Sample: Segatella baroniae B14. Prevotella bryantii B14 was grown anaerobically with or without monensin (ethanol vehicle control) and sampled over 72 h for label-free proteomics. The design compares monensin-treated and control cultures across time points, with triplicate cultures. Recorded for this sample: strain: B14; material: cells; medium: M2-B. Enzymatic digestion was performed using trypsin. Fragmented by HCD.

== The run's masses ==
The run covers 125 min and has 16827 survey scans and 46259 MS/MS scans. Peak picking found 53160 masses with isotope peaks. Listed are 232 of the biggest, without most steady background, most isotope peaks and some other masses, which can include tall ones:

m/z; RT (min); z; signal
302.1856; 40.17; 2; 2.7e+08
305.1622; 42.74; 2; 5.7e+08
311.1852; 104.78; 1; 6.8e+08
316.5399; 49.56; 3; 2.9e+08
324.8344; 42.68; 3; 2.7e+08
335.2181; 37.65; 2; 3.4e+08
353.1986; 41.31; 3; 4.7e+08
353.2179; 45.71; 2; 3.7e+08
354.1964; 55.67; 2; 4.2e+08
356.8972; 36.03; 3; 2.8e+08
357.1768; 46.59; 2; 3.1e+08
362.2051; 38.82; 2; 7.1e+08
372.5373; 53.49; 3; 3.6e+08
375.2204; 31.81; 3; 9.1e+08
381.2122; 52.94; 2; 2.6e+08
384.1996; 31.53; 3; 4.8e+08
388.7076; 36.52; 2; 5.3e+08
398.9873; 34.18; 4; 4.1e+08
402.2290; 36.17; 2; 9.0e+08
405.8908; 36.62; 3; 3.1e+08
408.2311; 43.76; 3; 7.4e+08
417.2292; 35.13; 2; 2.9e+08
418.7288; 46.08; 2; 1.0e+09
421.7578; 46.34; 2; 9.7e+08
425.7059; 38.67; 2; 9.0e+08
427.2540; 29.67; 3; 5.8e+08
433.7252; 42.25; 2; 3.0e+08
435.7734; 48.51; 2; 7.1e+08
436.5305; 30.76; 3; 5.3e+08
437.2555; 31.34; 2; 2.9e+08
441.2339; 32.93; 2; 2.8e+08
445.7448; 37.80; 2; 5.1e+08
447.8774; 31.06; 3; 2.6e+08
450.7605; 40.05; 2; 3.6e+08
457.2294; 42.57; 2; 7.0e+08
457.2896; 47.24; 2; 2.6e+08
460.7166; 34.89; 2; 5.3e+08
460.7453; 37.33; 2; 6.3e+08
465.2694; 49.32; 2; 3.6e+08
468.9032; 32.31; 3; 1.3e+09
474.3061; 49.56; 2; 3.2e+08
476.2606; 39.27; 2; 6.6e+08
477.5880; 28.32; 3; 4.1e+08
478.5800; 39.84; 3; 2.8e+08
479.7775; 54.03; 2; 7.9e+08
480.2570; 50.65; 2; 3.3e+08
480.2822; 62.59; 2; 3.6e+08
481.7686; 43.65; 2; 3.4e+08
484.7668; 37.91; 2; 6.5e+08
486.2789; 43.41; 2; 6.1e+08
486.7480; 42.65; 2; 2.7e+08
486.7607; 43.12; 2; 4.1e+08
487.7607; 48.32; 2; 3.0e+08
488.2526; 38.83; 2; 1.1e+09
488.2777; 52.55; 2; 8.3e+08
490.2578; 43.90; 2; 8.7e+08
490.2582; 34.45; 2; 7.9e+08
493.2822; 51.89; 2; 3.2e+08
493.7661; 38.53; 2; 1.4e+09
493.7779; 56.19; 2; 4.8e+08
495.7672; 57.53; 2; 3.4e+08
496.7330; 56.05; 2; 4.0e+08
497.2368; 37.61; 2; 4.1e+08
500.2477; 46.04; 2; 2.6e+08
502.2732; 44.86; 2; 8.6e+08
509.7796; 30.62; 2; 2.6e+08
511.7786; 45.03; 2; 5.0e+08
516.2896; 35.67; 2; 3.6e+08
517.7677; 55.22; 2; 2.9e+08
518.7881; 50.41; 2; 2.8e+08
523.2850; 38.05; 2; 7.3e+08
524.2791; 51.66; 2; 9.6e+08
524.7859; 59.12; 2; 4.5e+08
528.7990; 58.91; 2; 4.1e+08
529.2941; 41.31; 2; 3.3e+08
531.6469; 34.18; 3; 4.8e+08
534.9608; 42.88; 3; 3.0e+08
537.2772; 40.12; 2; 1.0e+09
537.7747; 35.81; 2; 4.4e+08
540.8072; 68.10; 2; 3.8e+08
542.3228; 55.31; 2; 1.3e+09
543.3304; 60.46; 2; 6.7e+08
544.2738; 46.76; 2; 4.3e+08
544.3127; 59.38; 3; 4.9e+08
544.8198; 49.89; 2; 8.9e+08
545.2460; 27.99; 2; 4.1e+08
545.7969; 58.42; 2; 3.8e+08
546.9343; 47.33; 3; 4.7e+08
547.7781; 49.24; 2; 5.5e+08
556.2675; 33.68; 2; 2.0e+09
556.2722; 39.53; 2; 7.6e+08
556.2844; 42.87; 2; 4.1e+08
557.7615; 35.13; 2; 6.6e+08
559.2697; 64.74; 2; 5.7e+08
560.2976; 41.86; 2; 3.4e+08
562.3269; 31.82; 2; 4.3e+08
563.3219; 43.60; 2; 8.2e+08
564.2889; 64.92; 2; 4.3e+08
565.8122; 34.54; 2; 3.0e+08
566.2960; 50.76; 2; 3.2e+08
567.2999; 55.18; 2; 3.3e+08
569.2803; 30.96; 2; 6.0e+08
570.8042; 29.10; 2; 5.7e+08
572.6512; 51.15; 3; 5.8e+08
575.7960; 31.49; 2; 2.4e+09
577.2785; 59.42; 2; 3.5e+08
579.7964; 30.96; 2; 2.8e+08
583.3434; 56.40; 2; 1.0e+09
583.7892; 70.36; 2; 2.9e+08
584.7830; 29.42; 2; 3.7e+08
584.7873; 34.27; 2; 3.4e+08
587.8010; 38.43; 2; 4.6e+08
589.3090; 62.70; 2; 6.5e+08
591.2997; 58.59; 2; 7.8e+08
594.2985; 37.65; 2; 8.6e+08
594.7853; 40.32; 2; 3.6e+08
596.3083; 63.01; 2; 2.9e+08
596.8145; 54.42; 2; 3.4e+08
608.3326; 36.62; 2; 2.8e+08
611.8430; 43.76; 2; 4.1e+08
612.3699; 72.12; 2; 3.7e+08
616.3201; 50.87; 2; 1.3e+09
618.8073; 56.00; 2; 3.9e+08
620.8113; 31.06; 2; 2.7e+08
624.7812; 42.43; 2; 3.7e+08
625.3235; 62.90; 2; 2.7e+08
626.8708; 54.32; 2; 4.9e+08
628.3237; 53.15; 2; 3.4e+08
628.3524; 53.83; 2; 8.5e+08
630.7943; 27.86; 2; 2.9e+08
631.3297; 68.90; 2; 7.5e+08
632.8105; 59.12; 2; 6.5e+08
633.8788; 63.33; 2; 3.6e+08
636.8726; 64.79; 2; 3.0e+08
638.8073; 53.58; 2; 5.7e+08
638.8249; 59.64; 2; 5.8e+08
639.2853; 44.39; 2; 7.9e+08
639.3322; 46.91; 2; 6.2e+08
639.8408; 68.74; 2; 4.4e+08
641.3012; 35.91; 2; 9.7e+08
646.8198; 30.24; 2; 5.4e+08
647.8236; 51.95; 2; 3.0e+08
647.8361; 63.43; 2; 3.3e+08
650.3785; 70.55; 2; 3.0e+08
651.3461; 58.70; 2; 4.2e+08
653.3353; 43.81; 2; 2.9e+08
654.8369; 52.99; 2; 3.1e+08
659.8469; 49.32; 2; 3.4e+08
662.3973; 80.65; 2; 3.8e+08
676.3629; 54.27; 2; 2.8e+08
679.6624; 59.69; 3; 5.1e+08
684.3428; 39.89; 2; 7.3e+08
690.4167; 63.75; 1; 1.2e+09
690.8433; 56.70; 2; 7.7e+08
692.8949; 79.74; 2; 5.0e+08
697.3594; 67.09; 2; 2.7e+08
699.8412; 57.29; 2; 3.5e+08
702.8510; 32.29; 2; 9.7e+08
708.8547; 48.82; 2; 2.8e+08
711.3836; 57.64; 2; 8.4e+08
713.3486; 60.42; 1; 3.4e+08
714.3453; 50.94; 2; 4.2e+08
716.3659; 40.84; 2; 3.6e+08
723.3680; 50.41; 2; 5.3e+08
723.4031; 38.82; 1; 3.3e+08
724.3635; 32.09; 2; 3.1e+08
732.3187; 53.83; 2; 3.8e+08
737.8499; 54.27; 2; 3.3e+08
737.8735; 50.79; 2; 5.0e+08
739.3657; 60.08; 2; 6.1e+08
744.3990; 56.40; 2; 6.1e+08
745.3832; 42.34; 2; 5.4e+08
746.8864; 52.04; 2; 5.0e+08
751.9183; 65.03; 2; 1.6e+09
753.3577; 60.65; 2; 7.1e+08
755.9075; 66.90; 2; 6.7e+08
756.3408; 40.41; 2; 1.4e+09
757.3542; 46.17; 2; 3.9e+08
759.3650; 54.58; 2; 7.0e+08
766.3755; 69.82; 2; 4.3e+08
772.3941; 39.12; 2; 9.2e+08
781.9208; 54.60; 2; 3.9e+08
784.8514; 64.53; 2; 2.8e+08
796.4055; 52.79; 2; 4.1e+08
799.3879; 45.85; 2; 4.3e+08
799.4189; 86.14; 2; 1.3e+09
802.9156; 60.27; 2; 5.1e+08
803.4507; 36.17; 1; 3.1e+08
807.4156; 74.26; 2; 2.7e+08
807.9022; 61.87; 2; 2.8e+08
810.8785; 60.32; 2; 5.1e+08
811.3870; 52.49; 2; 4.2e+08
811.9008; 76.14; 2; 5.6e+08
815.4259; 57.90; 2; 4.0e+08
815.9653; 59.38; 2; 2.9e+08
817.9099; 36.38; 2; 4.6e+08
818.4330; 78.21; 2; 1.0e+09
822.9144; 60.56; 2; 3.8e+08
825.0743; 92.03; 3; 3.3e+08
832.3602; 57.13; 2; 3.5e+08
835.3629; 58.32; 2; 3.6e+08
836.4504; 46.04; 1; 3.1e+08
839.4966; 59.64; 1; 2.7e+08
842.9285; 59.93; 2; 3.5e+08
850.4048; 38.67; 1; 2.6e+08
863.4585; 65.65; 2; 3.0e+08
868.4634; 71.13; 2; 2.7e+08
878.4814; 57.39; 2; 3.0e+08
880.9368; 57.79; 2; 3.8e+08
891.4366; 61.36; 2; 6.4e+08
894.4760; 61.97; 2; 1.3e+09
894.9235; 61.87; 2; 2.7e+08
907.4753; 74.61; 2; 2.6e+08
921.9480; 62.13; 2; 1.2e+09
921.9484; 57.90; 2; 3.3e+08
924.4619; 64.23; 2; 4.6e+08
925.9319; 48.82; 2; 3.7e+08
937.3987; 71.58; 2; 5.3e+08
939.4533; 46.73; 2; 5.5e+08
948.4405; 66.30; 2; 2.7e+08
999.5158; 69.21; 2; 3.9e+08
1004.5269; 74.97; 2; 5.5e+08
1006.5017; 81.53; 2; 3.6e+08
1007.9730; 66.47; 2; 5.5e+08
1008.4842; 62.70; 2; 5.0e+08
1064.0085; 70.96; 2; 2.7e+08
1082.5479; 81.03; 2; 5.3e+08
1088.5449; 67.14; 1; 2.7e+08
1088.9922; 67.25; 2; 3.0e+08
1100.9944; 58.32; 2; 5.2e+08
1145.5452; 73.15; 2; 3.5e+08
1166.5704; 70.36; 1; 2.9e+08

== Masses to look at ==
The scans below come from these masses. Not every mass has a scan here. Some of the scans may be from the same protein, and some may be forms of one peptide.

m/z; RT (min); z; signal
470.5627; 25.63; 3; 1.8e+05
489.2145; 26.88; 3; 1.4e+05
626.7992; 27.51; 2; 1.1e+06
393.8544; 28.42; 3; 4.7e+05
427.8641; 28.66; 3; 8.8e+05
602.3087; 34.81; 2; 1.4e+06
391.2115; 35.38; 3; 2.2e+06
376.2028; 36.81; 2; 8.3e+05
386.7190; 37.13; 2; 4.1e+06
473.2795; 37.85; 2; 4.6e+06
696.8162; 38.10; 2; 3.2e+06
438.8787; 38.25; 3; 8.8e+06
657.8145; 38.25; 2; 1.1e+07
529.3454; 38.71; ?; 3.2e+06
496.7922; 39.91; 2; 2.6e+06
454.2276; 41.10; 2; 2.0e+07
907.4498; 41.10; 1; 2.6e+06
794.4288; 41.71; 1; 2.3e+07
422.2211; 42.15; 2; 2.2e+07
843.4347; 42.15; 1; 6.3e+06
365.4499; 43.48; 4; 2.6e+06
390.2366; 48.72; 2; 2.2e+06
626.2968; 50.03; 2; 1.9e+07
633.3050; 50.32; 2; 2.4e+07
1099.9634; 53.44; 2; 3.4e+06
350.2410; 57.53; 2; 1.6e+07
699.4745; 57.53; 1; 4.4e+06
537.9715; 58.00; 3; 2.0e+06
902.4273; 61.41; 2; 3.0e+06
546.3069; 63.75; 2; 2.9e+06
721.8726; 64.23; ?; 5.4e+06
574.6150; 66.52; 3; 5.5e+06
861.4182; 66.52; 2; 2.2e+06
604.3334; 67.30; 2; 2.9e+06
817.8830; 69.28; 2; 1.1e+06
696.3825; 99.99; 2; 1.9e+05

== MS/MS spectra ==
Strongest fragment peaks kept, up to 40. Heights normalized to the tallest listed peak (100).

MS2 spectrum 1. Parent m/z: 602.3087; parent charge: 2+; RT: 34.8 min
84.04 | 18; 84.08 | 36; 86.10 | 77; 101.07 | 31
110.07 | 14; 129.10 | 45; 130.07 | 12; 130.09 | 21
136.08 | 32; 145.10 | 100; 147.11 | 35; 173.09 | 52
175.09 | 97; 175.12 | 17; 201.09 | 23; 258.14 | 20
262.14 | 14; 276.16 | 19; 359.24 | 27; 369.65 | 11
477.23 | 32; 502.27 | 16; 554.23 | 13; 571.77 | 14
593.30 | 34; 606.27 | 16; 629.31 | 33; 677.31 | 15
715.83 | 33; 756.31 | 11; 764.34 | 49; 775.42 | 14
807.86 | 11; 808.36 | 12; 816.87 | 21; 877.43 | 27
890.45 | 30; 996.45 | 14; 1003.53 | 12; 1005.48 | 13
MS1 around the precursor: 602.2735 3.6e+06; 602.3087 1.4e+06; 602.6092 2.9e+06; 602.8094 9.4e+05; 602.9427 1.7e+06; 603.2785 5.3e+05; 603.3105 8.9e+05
Peaks accounted for: y1 +K (147.11), y2 +E (276.16), y6 (775.42), y7 +D (890.45), y8 +I (1003.53), y8(2+) (502.27), b2 +EA (201.09), y1-H2O (129.10), y1-NH3 (130.09), y2-H2O (258.14), a2 (173.09), precursor-H2O(2+) (593.30), immonium E-H2O (84.04), immonium K-NH3 (84.08), immonium L/I (86.10)
Assignment: EAIDEKIEEK, confident
From: Membrane protein insertase YidC (yidC, D8DWZ3, Segatella baroniae)

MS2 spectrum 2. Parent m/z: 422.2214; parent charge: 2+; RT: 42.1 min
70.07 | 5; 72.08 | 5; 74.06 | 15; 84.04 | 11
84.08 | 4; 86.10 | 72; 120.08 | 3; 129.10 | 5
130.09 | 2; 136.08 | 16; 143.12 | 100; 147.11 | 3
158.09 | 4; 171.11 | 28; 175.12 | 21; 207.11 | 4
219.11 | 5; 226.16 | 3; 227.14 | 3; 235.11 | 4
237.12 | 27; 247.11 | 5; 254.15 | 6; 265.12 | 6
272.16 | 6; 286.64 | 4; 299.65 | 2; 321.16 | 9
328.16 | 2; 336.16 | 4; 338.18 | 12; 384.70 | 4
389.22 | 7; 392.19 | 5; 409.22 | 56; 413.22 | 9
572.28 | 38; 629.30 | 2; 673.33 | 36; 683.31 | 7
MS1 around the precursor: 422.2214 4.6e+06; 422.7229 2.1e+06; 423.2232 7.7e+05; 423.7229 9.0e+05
Peaks accounted for: y1 +R (175.12), y2 +Y (338.18), y3 +A (409.22), y4 +Y (572.28), y4(2+) (286.64), y5 +T (673.33), b2 +GL (171.11), b3 +T (272.16), y1-NH3 (158.09), y2-NH3 (321.16), y3-NH3 (392.19), y5-H2O(2+) (328.16), y6-H2O(2+) (384.70), b3-H2O (254.15), a2 (143.12), precursor-H2O(2+) (413.22), int YA-CO (207.11), int YA (235.11), int TY-CO (237.12), int TY-H2O (247.11), int TY (265.12), int TYA (336.16), immonium T (74.06), immonium L/I (86.10), immonium Y (136.08)
Assignment: GLTYAYR, confident
From: Large ribosomal subunit protein bL20 (rplT, D8DUN6, Segatella baroniae)

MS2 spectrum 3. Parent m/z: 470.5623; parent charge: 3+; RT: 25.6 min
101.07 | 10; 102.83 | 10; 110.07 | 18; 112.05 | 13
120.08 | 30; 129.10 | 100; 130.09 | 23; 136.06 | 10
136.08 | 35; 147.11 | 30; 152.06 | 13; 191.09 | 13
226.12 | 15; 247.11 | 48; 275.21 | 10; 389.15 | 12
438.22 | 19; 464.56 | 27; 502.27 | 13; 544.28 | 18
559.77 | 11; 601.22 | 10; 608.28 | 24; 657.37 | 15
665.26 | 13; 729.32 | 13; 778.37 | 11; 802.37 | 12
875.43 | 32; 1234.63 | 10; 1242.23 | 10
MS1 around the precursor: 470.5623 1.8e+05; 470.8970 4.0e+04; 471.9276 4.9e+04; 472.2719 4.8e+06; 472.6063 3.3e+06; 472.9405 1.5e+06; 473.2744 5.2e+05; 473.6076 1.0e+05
Peaks accounted for: y1 +K (147.11), y2 +K (275.21), y6 (778.37), y7 +P (875.43), y7(2+) (438.22), y8(2+) +K (502.27), y9(2+) +D (559.77), y1-H2O (129.10), y1-NH3 (130.09), b3-H2O (389.15), a1 (101.07), precursor-H2O(3+) (464.56), int PEDQMK (729.32), immonium Y (136.08)
Assignment: QYDKPEDQMKK, confident
From: Membrane protein insertase YidC (yidC, D8DWZ3, Segatella baroniae)

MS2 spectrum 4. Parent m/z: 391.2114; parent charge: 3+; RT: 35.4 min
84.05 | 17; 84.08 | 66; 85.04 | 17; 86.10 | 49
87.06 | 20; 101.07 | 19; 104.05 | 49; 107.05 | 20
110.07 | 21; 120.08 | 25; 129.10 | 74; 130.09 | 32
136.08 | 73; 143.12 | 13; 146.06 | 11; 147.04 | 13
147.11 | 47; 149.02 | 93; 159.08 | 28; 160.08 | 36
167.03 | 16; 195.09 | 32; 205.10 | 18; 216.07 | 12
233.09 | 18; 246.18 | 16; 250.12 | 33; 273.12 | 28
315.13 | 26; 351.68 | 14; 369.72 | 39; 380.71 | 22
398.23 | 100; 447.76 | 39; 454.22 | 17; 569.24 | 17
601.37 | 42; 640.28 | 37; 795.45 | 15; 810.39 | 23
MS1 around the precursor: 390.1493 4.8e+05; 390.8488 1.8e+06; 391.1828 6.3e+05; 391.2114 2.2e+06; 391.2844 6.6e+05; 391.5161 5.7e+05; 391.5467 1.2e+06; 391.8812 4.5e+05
Peaks accounted for: y1 +K (147.11), y2 +V (246.18), y5 +NIQ (601.37), y6(2+) +H (369.72), y7 +G (795.45), y7(2+) (398.23), y8(2+) +V (447.76), y1-H2O (129.10), y1-NH3 (130.09), a1 (87.06), a2 (250.12), int GH (195.09), immonium Q-NH3 (84.05), immonium K-NH3 (84.08), immonium L/I (86.10), immonium Q (101.07), immonium H (110.07), immonium Y (136.08)
Assignment: NYVGHNIQVK, confident
From: Membrane protein insertase YidC (yidC, D8DWZ3, Segatella baroniae)

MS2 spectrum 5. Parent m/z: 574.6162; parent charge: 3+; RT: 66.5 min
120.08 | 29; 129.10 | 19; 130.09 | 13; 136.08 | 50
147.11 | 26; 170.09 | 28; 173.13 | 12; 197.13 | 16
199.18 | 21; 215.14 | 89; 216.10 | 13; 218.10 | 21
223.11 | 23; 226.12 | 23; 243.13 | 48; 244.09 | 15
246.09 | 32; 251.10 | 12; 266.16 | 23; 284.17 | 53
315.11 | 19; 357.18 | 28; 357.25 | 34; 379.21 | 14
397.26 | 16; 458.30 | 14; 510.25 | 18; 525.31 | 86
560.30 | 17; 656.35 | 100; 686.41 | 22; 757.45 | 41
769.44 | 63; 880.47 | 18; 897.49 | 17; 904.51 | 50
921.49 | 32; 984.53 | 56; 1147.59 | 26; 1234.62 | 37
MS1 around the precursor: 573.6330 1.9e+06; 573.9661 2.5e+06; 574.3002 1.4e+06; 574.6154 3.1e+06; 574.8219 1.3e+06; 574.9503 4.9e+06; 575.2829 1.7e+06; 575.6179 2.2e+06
Peaks accounted for: y1 +K (147.11), y2 +H (284.17), y3 +L (397.26), y5 +GA (525.31), y6 +M (656.35), y7 +L (769.44), y8 +Q (897.49), y9 +S (984.53), y10 +Y (1147.59), y11 +S (1234.62), b2 +LE (243.13), b3 +N (357.18), y1-H2O (129.10), y1-NH3 (130.09), y2-H2O (266.16), y8-NH3 (880.47), a2 (215.14), int SQ (216.10), int NM-CO (218.10), int SY-CO (223.11), int EN (244.09), int NM (246.09), int SY (251.10), int GALH (379.21), immonium Y (136.08)
Assignment: LENMSYSQLMGALHK, confident
From: Large ribosomal subunit protein bL20 (rplT, D8DUN6, Segatella baroniae)

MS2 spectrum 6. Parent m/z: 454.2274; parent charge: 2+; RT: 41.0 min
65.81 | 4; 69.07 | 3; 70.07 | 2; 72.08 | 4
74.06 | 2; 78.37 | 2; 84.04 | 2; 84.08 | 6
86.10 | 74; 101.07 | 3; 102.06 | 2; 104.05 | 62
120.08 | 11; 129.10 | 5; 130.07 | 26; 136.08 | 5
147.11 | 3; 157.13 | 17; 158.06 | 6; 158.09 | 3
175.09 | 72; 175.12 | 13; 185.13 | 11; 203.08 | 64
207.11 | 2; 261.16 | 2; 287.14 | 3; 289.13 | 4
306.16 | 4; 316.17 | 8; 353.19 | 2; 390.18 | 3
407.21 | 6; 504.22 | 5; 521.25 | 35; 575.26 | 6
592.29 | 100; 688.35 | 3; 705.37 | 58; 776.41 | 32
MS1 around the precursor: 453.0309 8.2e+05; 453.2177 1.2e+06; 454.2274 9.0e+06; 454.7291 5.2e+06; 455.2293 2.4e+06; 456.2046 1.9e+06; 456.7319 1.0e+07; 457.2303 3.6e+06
Peaks accounted for: y1 +R (175.12), y2 +M (306.16), y3 +T (407.21), y4 +N (521.25), y5 +A (592.29), y6 +I (705.37), y6(2+) (353.19), y7 +A (776.41), b2 +MA (203.08), b3 +I (316.17), y1-NH3 (158.09), y2-NH3 (289.13), y3-NH3 (390.18), y4-NH3 (504.22), y5-NH3 (575.26), y6-NH3 (688.35), a2 (175.09), int AI-CO (157.13), int AI (185.13), int ANT (287.14), immonium T (74.06), immonium L/I (86.10), immonium M (104.05)
Assignment: MAIANTMR, confident
From: Small ribosomal subunit protein uS3 (rpsC, D8E055, Segatella baroniae)

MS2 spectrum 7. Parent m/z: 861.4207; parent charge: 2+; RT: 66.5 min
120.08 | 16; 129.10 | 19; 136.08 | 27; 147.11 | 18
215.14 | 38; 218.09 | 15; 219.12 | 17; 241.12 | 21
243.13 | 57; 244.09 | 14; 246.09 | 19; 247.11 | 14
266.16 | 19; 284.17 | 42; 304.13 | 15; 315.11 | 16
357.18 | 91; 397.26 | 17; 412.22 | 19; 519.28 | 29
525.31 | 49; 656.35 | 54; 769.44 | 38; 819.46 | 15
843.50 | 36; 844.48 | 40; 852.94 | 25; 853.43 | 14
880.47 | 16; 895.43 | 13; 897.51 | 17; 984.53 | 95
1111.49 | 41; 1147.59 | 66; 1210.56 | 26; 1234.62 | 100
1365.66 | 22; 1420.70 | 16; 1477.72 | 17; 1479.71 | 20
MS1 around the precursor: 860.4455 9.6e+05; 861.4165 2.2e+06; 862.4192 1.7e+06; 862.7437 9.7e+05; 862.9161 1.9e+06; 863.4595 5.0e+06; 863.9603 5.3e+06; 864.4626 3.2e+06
The same neutral mass as scan 5, at another charge and at about the same time. Shared peaks include that scan's y2, y3, y5, y6, y7, y9, y10 and y11.
Peaks accounted for: y1 +K (147.11), y2 +H (284.17), y3 +L (397.26), y5 +GA (525.31), y6 +M (656.35), y7 +L (769.44), y9 +SQ (984.53), y10 +Y (1147.59), y11 +S (1234.62), y12 +M (1365.66), y13 +N (1479.71), b2 +LE (243.13), b3 +N (357.18), y1-H2O (129.10), y2-H2O (266.16), y8-NH3 (880.47), a2 (215.14), int NM-CO (218.09), int EN (244.09), int NM (246.09), immonium Y (136.08)
Assignment: LENMSYSQLMGALHK, confident
From: Large ribosomal subunit protein bL20 (rplT, D8DUN6, Segatella baroniae)
Probably mixed in: M[+15.9949]VGPIVSELANDYDGK, charge 2, m/z 862.41; its peaks: b2 (247.11), b3 (304.13), y10 (1111.49), y11 (1210.56), y13 (1420.70), y14 (1477.72)

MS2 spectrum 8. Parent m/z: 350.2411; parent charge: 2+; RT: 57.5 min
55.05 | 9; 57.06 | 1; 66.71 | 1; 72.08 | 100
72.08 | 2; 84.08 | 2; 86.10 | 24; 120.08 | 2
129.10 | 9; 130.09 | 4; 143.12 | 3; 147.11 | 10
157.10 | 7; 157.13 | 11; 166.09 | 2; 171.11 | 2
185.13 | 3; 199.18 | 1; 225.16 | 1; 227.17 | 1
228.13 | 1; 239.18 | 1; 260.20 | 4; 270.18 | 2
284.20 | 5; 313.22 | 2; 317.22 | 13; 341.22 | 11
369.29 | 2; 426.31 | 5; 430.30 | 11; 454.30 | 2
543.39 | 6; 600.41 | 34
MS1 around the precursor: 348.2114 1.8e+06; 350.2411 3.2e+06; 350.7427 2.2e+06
Peaks accounted for: y1 +K (147.11), y2 +I (260.20), y3 +G (317.22), y4 +L (430.30), y5 +L (543.39), y6 +G (600.41), b2 +VG (157.10), b3 +L (270.18), y1-NH3 (130.09), a2 (129.10), int GL-CO (143.12), int GL (171.11), int LL-CO (199.18), int LL (227.17), int GLL (284.20), int GLLG (341.22), immonium V (72.08), immonium K-NH3 (84.08), immonium L/I (86.10)
Assignment: VGLLGIK, confident
From: Small ribosomal subunit protein uS3 (rpsC, D8E055, Segatella baroniae)

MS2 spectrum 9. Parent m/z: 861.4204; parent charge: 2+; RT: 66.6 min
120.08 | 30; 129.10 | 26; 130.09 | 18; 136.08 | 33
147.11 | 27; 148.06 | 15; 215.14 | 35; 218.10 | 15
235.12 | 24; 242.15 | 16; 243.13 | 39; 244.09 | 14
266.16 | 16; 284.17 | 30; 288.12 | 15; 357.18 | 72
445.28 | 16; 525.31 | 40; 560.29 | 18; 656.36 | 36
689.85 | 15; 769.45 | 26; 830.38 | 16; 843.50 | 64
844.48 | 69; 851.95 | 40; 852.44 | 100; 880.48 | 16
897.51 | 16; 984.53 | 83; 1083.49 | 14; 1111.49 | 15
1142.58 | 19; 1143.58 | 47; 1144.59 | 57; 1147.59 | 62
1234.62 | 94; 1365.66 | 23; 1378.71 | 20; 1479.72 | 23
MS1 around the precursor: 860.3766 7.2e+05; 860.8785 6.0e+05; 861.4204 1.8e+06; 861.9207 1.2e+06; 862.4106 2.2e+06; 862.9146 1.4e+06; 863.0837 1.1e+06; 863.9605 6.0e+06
The same neutral mass as scan 5, in a different charge state and at about the same time. The peaks in common include that scan's y2, y5, y6, y7, y8, y9, y10 and y11.
Peaks accounted for: y1 +K (147.11), y2 +H (284.17), y5 +GAL (525.31), y6 +M (656.36), y7 +L (769.45), y8 +Q (897.51), y9 +S (984.53), y10 +Y (1147.59), y11 +S (1234.62), y12 +M (1365.66), y13 +N (1479.72), b2 +LE (243.13), b3 +N (357.18), y1-H2O (129.10), y1-NH3 (130.09), y2-H2O (266.16), y8-NH3 (880.48), a2 (215.14), int QL (242.15), int EN (244.09), immonium Y (136.08)
Assignment: LENMSYSQLMGALHK, confident
From: Large ribosomal subunit protein bL20 (rplT, D8DUN6, Segatella baroniae)

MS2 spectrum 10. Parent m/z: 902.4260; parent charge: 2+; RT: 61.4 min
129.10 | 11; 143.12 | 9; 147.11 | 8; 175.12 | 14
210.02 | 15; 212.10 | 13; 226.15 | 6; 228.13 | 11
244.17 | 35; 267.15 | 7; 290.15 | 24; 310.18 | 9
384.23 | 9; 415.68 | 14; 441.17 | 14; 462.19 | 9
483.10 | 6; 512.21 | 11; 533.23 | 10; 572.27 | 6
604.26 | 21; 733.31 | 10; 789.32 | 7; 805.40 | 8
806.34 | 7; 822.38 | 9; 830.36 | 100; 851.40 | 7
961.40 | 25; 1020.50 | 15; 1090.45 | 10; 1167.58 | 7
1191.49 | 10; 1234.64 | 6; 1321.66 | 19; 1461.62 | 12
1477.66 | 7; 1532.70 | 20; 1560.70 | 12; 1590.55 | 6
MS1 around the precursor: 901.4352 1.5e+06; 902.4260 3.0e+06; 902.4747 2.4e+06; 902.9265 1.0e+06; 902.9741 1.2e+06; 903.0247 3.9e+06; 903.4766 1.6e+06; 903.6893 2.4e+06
Peaks accounted for: no ion series assigned
Assignment: no reliable match

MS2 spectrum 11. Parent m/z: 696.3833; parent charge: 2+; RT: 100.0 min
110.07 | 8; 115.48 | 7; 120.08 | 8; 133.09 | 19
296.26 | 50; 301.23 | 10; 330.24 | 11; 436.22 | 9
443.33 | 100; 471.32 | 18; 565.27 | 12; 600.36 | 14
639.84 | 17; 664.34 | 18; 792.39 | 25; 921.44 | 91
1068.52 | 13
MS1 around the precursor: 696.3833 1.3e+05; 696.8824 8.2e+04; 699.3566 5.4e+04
Peaks accounted for: y7 (792.39), b5 (600.36)
Assignment: RAIKMAIANTM[+15.9949]R, doubtful; else RAIKM[+15.9949]AIANTMR, doubtful
These differ only in where the modification sits.
From: Small ribosomal subunit protein uS3 (rpsC, D8E055, Segatella baroniae), if the peptide is right

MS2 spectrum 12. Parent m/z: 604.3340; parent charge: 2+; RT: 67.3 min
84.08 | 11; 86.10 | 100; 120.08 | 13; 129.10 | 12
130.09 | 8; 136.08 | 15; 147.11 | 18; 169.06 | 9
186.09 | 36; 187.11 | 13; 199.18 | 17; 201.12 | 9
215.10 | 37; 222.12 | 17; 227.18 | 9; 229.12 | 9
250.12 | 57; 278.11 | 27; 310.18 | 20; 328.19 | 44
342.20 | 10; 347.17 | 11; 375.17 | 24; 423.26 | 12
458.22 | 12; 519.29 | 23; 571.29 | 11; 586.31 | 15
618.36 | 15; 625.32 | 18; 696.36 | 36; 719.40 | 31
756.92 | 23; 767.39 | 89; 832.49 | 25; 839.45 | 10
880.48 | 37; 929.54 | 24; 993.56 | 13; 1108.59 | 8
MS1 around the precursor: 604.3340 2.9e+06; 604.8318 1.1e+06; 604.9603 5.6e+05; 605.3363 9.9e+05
Peaks accounted for: y1 +K (147.11), y2 +Y (310.18), y3 +L (423.26), y5 +SD (625.32), y6 +A (696.36), y7 +A (767.39), y8 +L (880.48), y9 +L (993.56), y10 +D (1108.59), b2 +VD (215.10), b3 +L (328.19), y1-H2O (129.10), y1-NH3 (130.09), a2 (187.11), int LL-CO (199.18), int DL-CO (201.12), int LL (227.18), int DL (229.12), int DLL (342.20), immonium K-NH3 (84.08), immonium L/I (86.10), immonium Y (136.08)
Assignment: VDLLAASDLYK, confident
From: ACT domain-containing protein (PBR_0930, D8DVD0, Segatella baroniae)

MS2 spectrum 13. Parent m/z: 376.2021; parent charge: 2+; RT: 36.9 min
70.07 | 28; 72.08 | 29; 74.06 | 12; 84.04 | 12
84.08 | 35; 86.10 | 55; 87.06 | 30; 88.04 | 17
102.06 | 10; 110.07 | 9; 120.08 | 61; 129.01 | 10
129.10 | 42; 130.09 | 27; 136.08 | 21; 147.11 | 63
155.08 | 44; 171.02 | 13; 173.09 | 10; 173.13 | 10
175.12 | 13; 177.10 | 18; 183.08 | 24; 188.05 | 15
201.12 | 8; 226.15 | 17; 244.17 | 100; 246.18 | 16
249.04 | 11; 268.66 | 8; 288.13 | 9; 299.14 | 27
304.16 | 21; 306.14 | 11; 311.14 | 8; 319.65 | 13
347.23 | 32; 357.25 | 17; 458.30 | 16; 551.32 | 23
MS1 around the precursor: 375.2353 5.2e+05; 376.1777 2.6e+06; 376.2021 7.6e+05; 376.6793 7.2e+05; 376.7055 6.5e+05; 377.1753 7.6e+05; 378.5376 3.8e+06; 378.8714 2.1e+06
Peaks accounted for: y1 +K (147.11), y2 +V (246.18), y3 +T (347.23), y5 +GF (551.32), y1-H2O (129.10), y1-NH3 (130.09), b2-H2O (183.08), a1 (102.06), a2 (173.09), int GFT-H2O (288.13), int GFT (306.14), immonium V (72.08), immonium T (74.06), immonium E-H2O (84.04), immonium K-NH3 (84.08), immonium F (120.08)
Assignment: EAGFTVK, confident
From: ACT domain-containing protein (PBR_0930, D8DVD0, Segatella baroniae)

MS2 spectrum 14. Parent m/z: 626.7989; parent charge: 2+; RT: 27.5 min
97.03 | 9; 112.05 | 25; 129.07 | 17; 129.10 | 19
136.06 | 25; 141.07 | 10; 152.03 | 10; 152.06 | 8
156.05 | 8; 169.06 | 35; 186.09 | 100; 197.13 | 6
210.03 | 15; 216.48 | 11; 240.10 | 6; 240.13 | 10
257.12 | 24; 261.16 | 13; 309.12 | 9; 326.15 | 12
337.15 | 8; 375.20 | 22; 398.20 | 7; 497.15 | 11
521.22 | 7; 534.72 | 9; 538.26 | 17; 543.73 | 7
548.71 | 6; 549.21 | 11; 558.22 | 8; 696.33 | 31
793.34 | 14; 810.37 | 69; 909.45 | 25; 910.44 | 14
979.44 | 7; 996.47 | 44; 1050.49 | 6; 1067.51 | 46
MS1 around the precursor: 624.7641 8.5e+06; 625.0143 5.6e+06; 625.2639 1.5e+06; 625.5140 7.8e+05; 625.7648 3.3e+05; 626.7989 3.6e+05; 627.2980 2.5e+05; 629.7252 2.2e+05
Peaks accounted for: y2 +NK (261.16), y3 +N (375.20), y4 +Y (538.26), y6 +AS (696.33), y7 +N (810.37), y8 +V (909.45), y9 +S (996.47), y10 +A (1067.51), b2 +GQ (186.09), b3 +A (257.12), y1-H2O (129.10), y7-NH3 (793.34), y9-NH3 (979.44), y10-NH3 (1050.49), b2-NH3 (169.06), b3-NH3 (240.10), b4-H2O (326.15)
Assignment: GQASVNASYNNK, confident
From: Polyprenyl synthetase (ispB, D8DXN4, Segatella baroniae)

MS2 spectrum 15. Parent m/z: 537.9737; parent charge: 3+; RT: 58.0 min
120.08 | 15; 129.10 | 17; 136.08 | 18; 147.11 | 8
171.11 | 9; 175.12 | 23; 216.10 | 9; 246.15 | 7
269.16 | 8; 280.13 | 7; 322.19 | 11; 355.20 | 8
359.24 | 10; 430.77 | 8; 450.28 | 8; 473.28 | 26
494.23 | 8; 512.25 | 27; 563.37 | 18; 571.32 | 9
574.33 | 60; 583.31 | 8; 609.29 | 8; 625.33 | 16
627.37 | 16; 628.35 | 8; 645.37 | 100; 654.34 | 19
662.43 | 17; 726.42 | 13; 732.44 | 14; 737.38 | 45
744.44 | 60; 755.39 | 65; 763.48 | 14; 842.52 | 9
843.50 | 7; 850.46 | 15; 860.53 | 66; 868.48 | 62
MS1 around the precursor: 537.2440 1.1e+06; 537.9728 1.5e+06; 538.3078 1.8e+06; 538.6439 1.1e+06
Peaks accounted for: y1 +R (175.12), y2 +A (246.15), y3 +I (359.24), y4 +N (473.28), y5 +T (574.33), y6 +A (645.37), y7 +V (744.44), b3 +KPE (355.20), b5 +LD (583.31), b6 +A (654.34), b7 +T (755.39), b8 +I (868.48), y7-H2O (726.42), b7-H2O (737.38), b8-H2O (850.46), int VA (171.11), int TN (216.10)
Assignment: KPELDATIVATNIAR, confident
From: Small ribosomal subunit protein uS3 (rpsC, D8E055, Segatella baroniae)

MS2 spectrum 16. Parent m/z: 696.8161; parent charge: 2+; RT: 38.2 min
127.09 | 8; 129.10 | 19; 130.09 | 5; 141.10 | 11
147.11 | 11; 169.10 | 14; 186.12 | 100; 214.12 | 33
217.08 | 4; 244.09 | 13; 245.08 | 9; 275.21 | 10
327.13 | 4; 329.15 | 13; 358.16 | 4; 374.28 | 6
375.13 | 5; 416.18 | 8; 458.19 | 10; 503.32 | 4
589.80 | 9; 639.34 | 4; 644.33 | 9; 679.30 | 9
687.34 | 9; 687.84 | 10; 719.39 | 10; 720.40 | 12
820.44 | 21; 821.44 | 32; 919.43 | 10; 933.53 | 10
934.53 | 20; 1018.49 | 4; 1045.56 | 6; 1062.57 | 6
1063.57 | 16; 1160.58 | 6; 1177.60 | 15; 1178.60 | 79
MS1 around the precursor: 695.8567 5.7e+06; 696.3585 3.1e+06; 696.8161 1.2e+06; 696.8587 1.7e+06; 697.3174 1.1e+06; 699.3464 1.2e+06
Peaks accounted for: y1 +K (147.11), y8 (919.43), y9 +V (1018.49), b2 +DQ (244.09), b3 +M (375.13), y1-H2O (129.10), y1-NH3 (130.09)
Assignment: DQMVGQQAEQMK, fairly confident
From: Membrane protein insertase YidC (yidC, D8DWZ3, Segatella baroniae)
Probably mixed in: NVDELTSEEVKK, charge 2, m/z 695.86; its peaks: b2 (214.12), y2 (275.21), b3 (329.15), y3 (374.28), b4 (458.19), y4 (503.32), y6 (719.39), y7 (820.44), y8 (933.53), y9 (1062.57), y10 (1177.60)

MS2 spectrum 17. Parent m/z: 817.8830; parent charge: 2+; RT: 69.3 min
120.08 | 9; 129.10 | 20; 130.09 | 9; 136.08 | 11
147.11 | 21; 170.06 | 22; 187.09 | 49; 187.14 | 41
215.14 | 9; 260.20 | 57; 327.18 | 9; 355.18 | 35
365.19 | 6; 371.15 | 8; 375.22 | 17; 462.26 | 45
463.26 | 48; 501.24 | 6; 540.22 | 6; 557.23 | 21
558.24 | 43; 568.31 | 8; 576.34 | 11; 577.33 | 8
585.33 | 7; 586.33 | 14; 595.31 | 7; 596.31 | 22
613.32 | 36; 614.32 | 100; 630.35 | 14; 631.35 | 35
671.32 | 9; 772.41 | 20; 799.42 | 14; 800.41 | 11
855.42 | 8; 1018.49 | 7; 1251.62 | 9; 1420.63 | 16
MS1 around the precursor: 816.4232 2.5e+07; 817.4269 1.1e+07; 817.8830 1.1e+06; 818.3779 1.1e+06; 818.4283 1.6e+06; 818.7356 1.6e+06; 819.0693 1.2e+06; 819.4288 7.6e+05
Peaks accounted for: y1 +K (147.11), y3 +SM (365.19), y5 +VI (577.33), y7 +YD (855.42), y8 +Y (1018.49), y12 (1420.63), b2 +TI (215.14), y1-H2O (129.10), y1-NH3 (130.09), y8-NH3(2+) (501.24), a2 (187.14), immonium Y (136.08)
Assignment: TISEDAYYDVISMK, fairly confident
From: Polyprenyl synthetase (ispB, D8DXN4, Segatella baroniae)

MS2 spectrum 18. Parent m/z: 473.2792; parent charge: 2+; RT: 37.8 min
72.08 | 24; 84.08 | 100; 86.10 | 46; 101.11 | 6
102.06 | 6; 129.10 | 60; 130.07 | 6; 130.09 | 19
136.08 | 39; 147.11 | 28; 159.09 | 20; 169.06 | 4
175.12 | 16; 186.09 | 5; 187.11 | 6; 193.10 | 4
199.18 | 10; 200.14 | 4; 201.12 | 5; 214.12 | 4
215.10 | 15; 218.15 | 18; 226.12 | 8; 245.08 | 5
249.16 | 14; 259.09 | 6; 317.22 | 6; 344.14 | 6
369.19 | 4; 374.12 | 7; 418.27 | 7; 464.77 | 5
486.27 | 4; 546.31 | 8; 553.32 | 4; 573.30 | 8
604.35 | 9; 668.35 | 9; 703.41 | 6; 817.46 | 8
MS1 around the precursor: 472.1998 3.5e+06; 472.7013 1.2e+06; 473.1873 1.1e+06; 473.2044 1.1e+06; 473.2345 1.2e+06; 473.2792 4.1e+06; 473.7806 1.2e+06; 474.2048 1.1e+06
Peaks accounted for: y1 +K (147.11), y2 +A (218.15), y3 +V (317.22), y4 +T (418.27), y5 +W (604.35), y6 +V (703.41), y7 +N (817.46), y1-H2O (129.10), y1-NH3 (130.09), y2-H2O (200.14), y2-NH3 (201.12), b2-NH3 (226.12), a1 (101.11), precursor-NH3(2+) (464.77), immonium V (72.08), immonium K-NH3 (84.08), immonium W (159.09)
Assignment: KNVWTVAK, confident
From: Large ribosomal subunit protein bL20 (rplT, D8DUN6, Segatella baroniae)

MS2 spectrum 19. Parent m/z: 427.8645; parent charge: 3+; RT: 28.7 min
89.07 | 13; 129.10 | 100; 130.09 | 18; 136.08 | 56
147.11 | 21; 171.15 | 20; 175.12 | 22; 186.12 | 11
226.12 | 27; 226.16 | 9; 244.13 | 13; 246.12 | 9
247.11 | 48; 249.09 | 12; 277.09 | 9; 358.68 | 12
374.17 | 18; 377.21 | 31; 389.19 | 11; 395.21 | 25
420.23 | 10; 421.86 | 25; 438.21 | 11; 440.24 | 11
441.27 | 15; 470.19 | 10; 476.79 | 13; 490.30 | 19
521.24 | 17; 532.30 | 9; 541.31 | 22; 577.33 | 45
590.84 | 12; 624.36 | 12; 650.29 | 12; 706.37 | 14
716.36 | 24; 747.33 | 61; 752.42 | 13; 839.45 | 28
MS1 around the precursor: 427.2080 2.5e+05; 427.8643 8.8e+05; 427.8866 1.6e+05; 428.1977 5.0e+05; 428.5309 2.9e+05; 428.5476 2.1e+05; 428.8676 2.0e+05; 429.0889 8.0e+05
Against scan 3, the neutral mass is about 128.09 Da lighter. Shared peaks include scan 3's y1. Shifted by that mass, divided by the ion's charge: that scan's y6 to 650.29 (y5 here), y7 to 747.33 (y6 here), y7(2+) to 374.17 (y6(2+) here), y8(2+) to 438.21 (y7(2+) here).
Peaks accounted for: y1 +K (147.11), y4 +DQM (521.24), y5 +E (650.29), y6 +P (747.33), y6(2+) (374.17), y7(2+) +K (438.21), y1-H2O (129.10), y1-NH3 (130.09), y3-NH3 (389.19), precursor-H2O(3+) (421.86), int PEDQ (470.19), immonium Y (136.08)
Assignment: QYDKPEDQMK, confident
From: Membrane protein insertase YidC (yidC, D8DWZ3, Segatella baroniae)
Probably mixed in: M[+15.9949]ESITTR, charge 2, m/z 427.21; its peaks: y1 (175.12), b2 (277.09), y3 (377.21), y4 (490.30), y5 (577.33), y6 (706.37)

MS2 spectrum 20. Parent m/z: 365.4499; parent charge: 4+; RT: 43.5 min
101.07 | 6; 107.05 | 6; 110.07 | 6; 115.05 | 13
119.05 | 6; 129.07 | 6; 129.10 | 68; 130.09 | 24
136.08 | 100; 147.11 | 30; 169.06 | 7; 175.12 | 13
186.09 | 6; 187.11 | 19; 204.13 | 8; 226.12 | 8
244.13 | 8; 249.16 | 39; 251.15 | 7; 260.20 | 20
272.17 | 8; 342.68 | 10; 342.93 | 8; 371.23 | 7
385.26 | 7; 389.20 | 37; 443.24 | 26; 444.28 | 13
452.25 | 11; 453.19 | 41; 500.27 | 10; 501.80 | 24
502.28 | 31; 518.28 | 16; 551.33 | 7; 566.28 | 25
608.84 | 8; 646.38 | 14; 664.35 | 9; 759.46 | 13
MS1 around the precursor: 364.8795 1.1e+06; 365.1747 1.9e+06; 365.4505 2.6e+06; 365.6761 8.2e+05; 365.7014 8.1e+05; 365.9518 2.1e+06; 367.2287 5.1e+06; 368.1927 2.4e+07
Peaks accounted for: y1 +K (147.11), y2 +L (260.20), y4 +EE (518.28), y5 +K (646.38), y6 +L (759.46), y7(2+) +K (444.28), y8(2+) +D (501.80), y9(2+) +V (551.33), y10(2+) +D (608.84), b2 +GG (115.05), y1-H2O (129.10), y1-NH3 (130.09), y3-H2O (371.23), y4-H2O (500.27), y11-NH3(2+) (664.35), immonium Q (101.07)
Assignment: GGQDVDKLKEELK, confident
From: Small ribosomal subunit protein uS3 (rpsC, D8E055, Segatella baroniae)

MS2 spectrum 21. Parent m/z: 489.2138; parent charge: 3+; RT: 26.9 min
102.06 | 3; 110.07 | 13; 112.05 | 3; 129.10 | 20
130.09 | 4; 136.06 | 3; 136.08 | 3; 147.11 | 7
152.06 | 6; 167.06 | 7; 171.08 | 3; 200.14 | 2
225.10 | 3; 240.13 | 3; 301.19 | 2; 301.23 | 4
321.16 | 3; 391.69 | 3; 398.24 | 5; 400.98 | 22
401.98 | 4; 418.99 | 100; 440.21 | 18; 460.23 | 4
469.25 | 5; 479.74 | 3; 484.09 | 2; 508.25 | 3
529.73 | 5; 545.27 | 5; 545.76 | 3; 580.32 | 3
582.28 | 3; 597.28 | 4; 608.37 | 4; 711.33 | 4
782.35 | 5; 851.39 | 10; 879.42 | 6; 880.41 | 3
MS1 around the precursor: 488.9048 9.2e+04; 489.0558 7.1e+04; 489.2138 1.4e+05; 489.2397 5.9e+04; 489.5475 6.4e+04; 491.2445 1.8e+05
Peaks accounted for: no ion series assigned
Assignment: unidentified

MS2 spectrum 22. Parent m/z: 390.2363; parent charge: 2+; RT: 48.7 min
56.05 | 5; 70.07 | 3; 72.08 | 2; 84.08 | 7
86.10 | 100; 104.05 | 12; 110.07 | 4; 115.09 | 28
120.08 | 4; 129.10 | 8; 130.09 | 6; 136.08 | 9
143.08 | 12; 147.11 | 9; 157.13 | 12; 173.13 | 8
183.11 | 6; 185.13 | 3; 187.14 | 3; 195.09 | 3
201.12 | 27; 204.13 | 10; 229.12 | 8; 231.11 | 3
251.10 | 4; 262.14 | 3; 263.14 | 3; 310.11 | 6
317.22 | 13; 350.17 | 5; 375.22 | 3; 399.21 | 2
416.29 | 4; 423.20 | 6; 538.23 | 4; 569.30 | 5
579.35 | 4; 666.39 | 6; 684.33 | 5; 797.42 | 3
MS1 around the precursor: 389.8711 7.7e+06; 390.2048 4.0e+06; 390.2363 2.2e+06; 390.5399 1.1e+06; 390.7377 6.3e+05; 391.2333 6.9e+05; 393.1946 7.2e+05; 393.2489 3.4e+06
Peaks accounted for: y1 +K (147.11), y2 +G (204.13), y3 +L (317.22), y4 +V (416.29), y5 +Y (579.35), y6 +S (666.39), b2 +LS (201.12), y1-H2O (129.10), y1-NH3 (130.09), b2-H2O (183.11), a2 (173.13), int SY (251.10), int YV (263.14), int SYV (350.17), immonium V (72.08), immonium K-NH3 (84.08), immonium L/I (86.10), immonium Y (136.08)
Assignment: LSYVLGK, confident
From: Membrane protein insertase YidC (yidC, D8DWZ3, Segatella baroniae)
Probably mixed in: AALDLDGHLDK, charge 3, m/z 389.87; its peaks: b2 (143.08), y2 (262.14), y3 (375.22), y5 (569.30), y6 (684.33), y7 (797.42)

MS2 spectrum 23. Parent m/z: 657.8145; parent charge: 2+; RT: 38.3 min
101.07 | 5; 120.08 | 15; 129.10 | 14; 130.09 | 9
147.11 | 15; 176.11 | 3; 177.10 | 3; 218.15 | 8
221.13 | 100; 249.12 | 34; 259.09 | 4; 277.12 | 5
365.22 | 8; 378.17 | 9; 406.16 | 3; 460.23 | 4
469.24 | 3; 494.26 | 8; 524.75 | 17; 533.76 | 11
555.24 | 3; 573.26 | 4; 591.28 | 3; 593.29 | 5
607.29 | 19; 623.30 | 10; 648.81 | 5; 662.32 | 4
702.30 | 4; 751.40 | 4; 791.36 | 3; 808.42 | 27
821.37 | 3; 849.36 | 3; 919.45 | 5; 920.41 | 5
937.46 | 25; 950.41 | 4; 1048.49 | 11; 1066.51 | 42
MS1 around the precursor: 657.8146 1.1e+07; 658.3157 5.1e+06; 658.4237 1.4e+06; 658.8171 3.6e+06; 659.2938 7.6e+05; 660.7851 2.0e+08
Peaks accounted for: y1 +K (147.11), y2 +A (218.15), y3 +F (365.22), y4 +E (494.26), y5 +E (623.30), y6 +K (751.40), y7 +G (808.42), y8 +E (937.46), y8(2+) (469.24), y9 +E (1066.51), y9(2+) (533.76), y10(2+) +F (607.29), b2 +TF (249.12), b3 +E (378.17), b7 (821.37), b8 +E (950.41), y1-H2O (129.10), y1-NH3 (130.09), y8-H2O (919.45), y8-H2O(2+) (460.23), y9-H2O (1048.49), y9-H2O(2+) (524.75), a2 (221.13), precursor-H2O(2+) (648.81), int EE (259.09), int FE (277.12), int FEE (406.16), immonium F (120.08)
Assignment: TFEEGKEEFAK, fairly confident
From: Small ribosomal subunit protein bS1 (PBR_2594, D8DYU9, Segatella baroniae)

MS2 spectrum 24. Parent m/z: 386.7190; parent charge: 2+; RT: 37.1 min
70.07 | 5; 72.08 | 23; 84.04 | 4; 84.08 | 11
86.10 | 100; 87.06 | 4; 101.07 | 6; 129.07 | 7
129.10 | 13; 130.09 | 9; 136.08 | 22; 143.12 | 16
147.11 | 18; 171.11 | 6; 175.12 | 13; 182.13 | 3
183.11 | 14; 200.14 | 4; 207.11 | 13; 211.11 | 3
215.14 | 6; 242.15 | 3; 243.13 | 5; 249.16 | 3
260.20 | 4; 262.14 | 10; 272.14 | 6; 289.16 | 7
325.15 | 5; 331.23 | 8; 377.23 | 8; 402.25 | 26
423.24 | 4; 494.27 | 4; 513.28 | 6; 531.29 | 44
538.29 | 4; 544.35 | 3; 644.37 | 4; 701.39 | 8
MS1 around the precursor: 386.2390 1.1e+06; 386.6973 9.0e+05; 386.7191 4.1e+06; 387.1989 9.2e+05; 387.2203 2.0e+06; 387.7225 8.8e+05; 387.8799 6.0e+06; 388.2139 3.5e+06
Peaks accounted for: y1 +R (175.12), y2 +N (289.16), y3 +I (402.25), y4 +E (531.29), y5 +I (644.37), y6 +G (701.39), b2 +AG (129.07), b3 +I (242.15), y2-NH3 (272.14), y4-H2O (513.28), a2 (101.07), int GI-CO (143.12), int GI (171.11), int IE-CO (215.14), int IE (243.13), immonium E-H2O (84.04), immonium L/I (86.10), immonium N (87.06)
Assignment: AGIEINR, confident
From: Large ribosomal subunit protein bL20 (rplT, D8DUN6, Segatella baroniae)

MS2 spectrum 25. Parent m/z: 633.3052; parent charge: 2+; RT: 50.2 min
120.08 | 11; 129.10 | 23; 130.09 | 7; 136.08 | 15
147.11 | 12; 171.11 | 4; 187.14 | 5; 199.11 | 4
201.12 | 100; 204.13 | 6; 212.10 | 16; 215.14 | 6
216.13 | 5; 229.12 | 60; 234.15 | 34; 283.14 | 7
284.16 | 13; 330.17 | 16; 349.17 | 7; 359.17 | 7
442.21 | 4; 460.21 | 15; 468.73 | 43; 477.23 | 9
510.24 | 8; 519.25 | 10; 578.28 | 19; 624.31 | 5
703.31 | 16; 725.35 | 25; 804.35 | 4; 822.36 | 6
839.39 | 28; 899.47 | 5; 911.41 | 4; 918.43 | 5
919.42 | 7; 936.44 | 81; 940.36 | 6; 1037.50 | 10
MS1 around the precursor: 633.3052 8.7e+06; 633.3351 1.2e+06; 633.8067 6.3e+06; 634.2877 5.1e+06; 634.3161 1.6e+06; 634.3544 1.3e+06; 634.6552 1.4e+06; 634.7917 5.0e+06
Peaks accounted for: y1 +K (147.11), y2 +S (234.15), y3 +D (349.17), y4 +Q (477.23), y5 +T (578.28), y6 +F (725.35), y7 +N (839.39), y8 +P (936.44), y8(2+) (468.73), y9 +T (1037.50), y9(2+) (519.25), b2 +DL (229.12), b3 +T (330.17), y1-H2O (129.10), y1-NH3 (130.09), y2-H2O (216.13), y7-NH3 (822.36), y8-H2O (918.43), y8-NH3 (919.42), y8-NH3(2+) (460.21), y9-H2O(2+) (510.24), a2 (201.12), precursor-H2O(2+) (624.31), int TP-CO (171.11), int LT-CO (187.14), int TP (199.11), int PN (212.10), int LT (215.14), int PNF (359.17), int PNFTQD (703.31), immonium F (120.08)
Assignment: DLTPNFTQDSK, confident
From: Small ribosomal subunit protein uS3 (rpsC, D8E055, Segatella baroniae)

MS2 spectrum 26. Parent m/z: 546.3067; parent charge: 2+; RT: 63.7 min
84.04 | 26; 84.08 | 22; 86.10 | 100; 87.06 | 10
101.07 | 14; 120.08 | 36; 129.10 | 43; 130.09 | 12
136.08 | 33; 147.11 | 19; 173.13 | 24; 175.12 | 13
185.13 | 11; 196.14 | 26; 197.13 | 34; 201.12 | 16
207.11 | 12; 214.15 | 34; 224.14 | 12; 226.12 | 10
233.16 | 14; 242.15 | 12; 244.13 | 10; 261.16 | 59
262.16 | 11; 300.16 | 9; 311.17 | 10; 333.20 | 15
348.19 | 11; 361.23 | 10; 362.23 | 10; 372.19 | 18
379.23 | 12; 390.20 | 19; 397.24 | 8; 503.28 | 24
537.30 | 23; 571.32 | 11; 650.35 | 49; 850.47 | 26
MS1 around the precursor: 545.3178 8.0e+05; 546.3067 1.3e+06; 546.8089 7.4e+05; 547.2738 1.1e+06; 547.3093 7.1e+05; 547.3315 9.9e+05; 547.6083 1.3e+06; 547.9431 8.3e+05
Peaks accounted for: y1 +K (147.11), y2 +N (261.16), y3 +E (390.20), y4 +L (503.28), y5 +F (650.35), y7 +SI (850.47), b2 +QL (242.15), y1-H2O (129.10), y1-NH3 (130.09), y2-NH3 (244.13), y3-H2O (372.19), b2-H2O (224.14), b3-H2O (311.17), b5-H2O (571.32), a1 (101.07), a2 (214.15), precursor-H2O(2+) (537.30), int LS-CO (173.13), int LS (201.12), int SIF (348.19), immonium E-H2O (84.04), immonium K-NH3 (84.08), immonium L/I (86.10), immonium N (87.06), immonium F (120.08)
Assignment: QLSIFLENK, confident
From: ACT domain-containing protein (PBR_0930, D8DVD0, Segatella baroniae)

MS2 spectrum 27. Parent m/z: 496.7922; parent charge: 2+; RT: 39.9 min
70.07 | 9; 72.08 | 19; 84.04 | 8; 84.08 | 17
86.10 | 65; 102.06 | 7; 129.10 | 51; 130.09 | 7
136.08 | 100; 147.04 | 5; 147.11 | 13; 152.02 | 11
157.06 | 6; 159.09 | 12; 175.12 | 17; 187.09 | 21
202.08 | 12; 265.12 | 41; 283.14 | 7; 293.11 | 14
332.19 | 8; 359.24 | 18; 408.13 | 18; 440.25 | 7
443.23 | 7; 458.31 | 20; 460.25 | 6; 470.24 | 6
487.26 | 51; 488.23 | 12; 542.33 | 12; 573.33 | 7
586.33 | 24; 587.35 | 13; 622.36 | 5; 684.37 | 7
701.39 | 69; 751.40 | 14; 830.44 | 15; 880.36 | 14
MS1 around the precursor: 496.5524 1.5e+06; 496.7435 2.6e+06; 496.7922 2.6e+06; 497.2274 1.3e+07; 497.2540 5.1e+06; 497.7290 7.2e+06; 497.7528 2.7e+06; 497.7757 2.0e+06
Peaks accounted for: y1 +K (147.11), y6 (622.36), y7 +E (751.40), y8(2+) +K (440.25), y1-H2O (129.10), y1-NH3 (130.09), immonium V (72.08), immonium E-H2O (84.04), immonium K-NH3 (84.08), immonium L/I (86.10), immonium E (102.06)
Assignment: LKEAGFTVK, fairly confident
From: ACT domain-containing protein (PBR_0930, D8DVD0, Segatella baroniae)
Probably mixed in: YENEVALR, charge 2, m/z 497.25; its peaks: y1 (175.12), b2 (293.11), y3 (359.24), y4 (458.31), y5 (587.35), y7 (830.44)

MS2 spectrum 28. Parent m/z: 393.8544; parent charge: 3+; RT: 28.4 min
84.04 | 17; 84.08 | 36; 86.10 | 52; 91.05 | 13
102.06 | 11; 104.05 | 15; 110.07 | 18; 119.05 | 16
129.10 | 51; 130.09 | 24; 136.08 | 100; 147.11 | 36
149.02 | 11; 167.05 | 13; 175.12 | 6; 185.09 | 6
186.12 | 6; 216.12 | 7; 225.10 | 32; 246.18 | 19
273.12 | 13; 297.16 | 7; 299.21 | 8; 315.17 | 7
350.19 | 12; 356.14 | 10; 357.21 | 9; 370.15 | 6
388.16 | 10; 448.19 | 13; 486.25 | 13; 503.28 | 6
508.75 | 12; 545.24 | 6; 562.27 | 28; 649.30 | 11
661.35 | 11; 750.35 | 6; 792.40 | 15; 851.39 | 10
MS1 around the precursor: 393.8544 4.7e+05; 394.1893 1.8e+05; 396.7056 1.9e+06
Peaks accounted for: y1 +K (147.11), y2 +V (246.18), y4 +QE (503.28), y6 +SA (661.35), y7 +M (792.40), y9(2+) +SH (508.75), b3 +YSH (388.16), y1-H2O (129.10), y1-NH3 (130.09), y3-H2O (357.21), y4-NH3 (486.25), b3-H2O (370.15), int SH (225.10), int SHM (356.14), immonium E-H2O (84.04), immonium K-NH3 (84.08), immonium E (102.06), immonium M (104.05), immonium H (110.07), immonium Y (136.08)
Assignment: YSHMSAQEVK, confident
From: Putative glycogen synthase (PBR_2156, D8DWT4, Segatella baroniae)

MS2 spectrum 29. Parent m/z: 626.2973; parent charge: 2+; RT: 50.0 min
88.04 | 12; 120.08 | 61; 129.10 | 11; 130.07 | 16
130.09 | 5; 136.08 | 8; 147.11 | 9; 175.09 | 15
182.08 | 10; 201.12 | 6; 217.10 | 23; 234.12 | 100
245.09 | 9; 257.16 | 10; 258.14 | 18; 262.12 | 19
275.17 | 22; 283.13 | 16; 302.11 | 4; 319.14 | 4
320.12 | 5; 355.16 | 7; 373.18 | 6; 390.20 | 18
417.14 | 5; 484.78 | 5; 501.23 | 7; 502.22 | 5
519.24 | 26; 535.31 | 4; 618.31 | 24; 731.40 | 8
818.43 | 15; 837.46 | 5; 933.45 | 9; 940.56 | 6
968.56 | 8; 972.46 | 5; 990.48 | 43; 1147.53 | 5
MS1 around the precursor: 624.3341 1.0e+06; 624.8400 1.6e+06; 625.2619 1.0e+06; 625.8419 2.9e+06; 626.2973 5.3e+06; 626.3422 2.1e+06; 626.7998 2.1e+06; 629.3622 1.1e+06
Peaks accounted for: y1 +K (147.11), y2 +Q (275.17), y3 +D (390.20), y4 +E (519.24), y5 +V (618.31), y6 +L (731.40), y7 +S (818.43), y8 +D (933.45), y9 +G (990.48), b2 +NF (262.12), b3 +G (319.14), y1-H2O (129.10), y1-NH3 (130.09), y2-H2O (257.16), y2-NH3 (258.14), y4-H2O (501.23), y9-H2O (972.46), b2-NH3 (245.09), b3-NH3 (302.11), b4-NH3 (417.14), a2 (234.12), int SL (201.12), int FGD (320.12), immonium D (88.04), immonium F (120.08)
Assignment: NFGDSLVEDQK, confident
From: Small ribosomal subunit protein uS3 (rpsC, D8E055, Segatella baroniae)

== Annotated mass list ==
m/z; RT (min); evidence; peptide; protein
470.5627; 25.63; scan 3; QYDKPEDQMKK; yidC
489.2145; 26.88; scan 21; no label; -
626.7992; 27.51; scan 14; GQASVNASYNNK; ispB
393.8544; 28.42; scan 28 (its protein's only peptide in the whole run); YSHMSAQEVK; Putative glycogen synthase (D8DWT4) (rests on one peptide)
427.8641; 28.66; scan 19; QYDKPEDQMK; yidC
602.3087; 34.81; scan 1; EAIDEKIEEK; yidC
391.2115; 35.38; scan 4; NYVGHNIQVK; yidC
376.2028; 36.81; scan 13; EAGFTVK; ACT domain-containing protein (D8DVD0)
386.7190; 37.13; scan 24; AGIEINR; rplT
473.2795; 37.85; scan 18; KNVWTVAK; rplT
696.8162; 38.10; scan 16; DQMVGQQAEQMK; yidC
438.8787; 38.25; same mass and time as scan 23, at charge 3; TFEEGKEEFAK; Small ribosomal subunit protein bS1 (D8DYU9)
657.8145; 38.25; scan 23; TFEEGKEEFAK; Small ribosomal subunit protein bS1 (D8DYU9)
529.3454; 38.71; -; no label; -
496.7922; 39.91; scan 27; LKEAGFTVK; ACT domain-containing protein (D8DVD0)
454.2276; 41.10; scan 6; MAIANTMR; rpsC
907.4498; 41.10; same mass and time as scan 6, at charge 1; MAIANTMR; rpsC
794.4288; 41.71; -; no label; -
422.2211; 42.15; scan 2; GLTYAYR; rplT
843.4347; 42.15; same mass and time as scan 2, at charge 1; GLTYAYR; rplT
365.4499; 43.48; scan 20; GGQDVDKLKEELK; rpsC
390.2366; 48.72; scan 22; LSYVLGK; yidC
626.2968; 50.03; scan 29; NFGDSLVEDQK; rpsC
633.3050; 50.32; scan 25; DLTPNFTQDSK; rpsC
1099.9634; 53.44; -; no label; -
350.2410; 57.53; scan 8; VGLLGIK; rpsC
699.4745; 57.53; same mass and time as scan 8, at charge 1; VGLLGIK; rpsC
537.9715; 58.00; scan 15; KPELDATIVATNIAR; rpsC
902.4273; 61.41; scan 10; no label; -
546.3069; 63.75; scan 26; QLSIFLENK; ACT domain-containing protein (D8DVD0)
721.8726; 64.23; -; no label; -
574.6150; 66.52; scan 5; LENMSYSQLMGALHK; rplT
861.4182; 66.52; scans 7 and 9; LENMSYSQLMGALHK; rplT
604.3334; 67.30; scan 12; VDLLAASDLYK; ACT domain-containing protein (D8DVD0)
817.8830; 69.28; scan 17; TISEDAYYDVISMK; ispB
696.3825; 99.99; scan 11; RAIKMAIANTM[+15.9949]R (only a guess); rpsC, if the peptide is right

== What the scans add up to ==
- Scans 1, 3, 4, 16, 19 and 22: 6 peptides of Membrane protein insertase YidC (yidC, D8DWZ3, Segatella baroniae). These scans cover residues 110-119, 180-186, 251-260, 421-431 and 528-539 of its 641 residues.
- Scans 2, 5, 7, 9, 18 and 24: 4 peptides of Large ribosomal subunit protein bL20 (rplT, D8DUN6, Segatella baroniae). These scans cover residues 29-36, 42-48 and 71-92 of its 114 residues.
- Scans 6, 8, 15, 20, 25 and 29: 6 peptides of Small ribosomal subunit protein uS3 (rpsC, D8E055, Segatella baroniae). These scans cover residues 27-37, 79-91, 107-121, 135-142, 192-198 and 211-221 of its 241 residues. Scan 11 may belong here too.
- Scans 12, 13, 26 and 27: 4 peptides of ACT domain-containing protein (PBR_0930, D8DVD0, Segatella baroniae). These scans cover residues 5-13, 59-67 and 130-140 of its 141 residues.
- Scans 14 and 17: 2 peptides of Polyprenyl synthetase (ispB, D8DXN4, Segatella baroniae). These scans cover residues 96-107 and 158-171 of its 325 residues.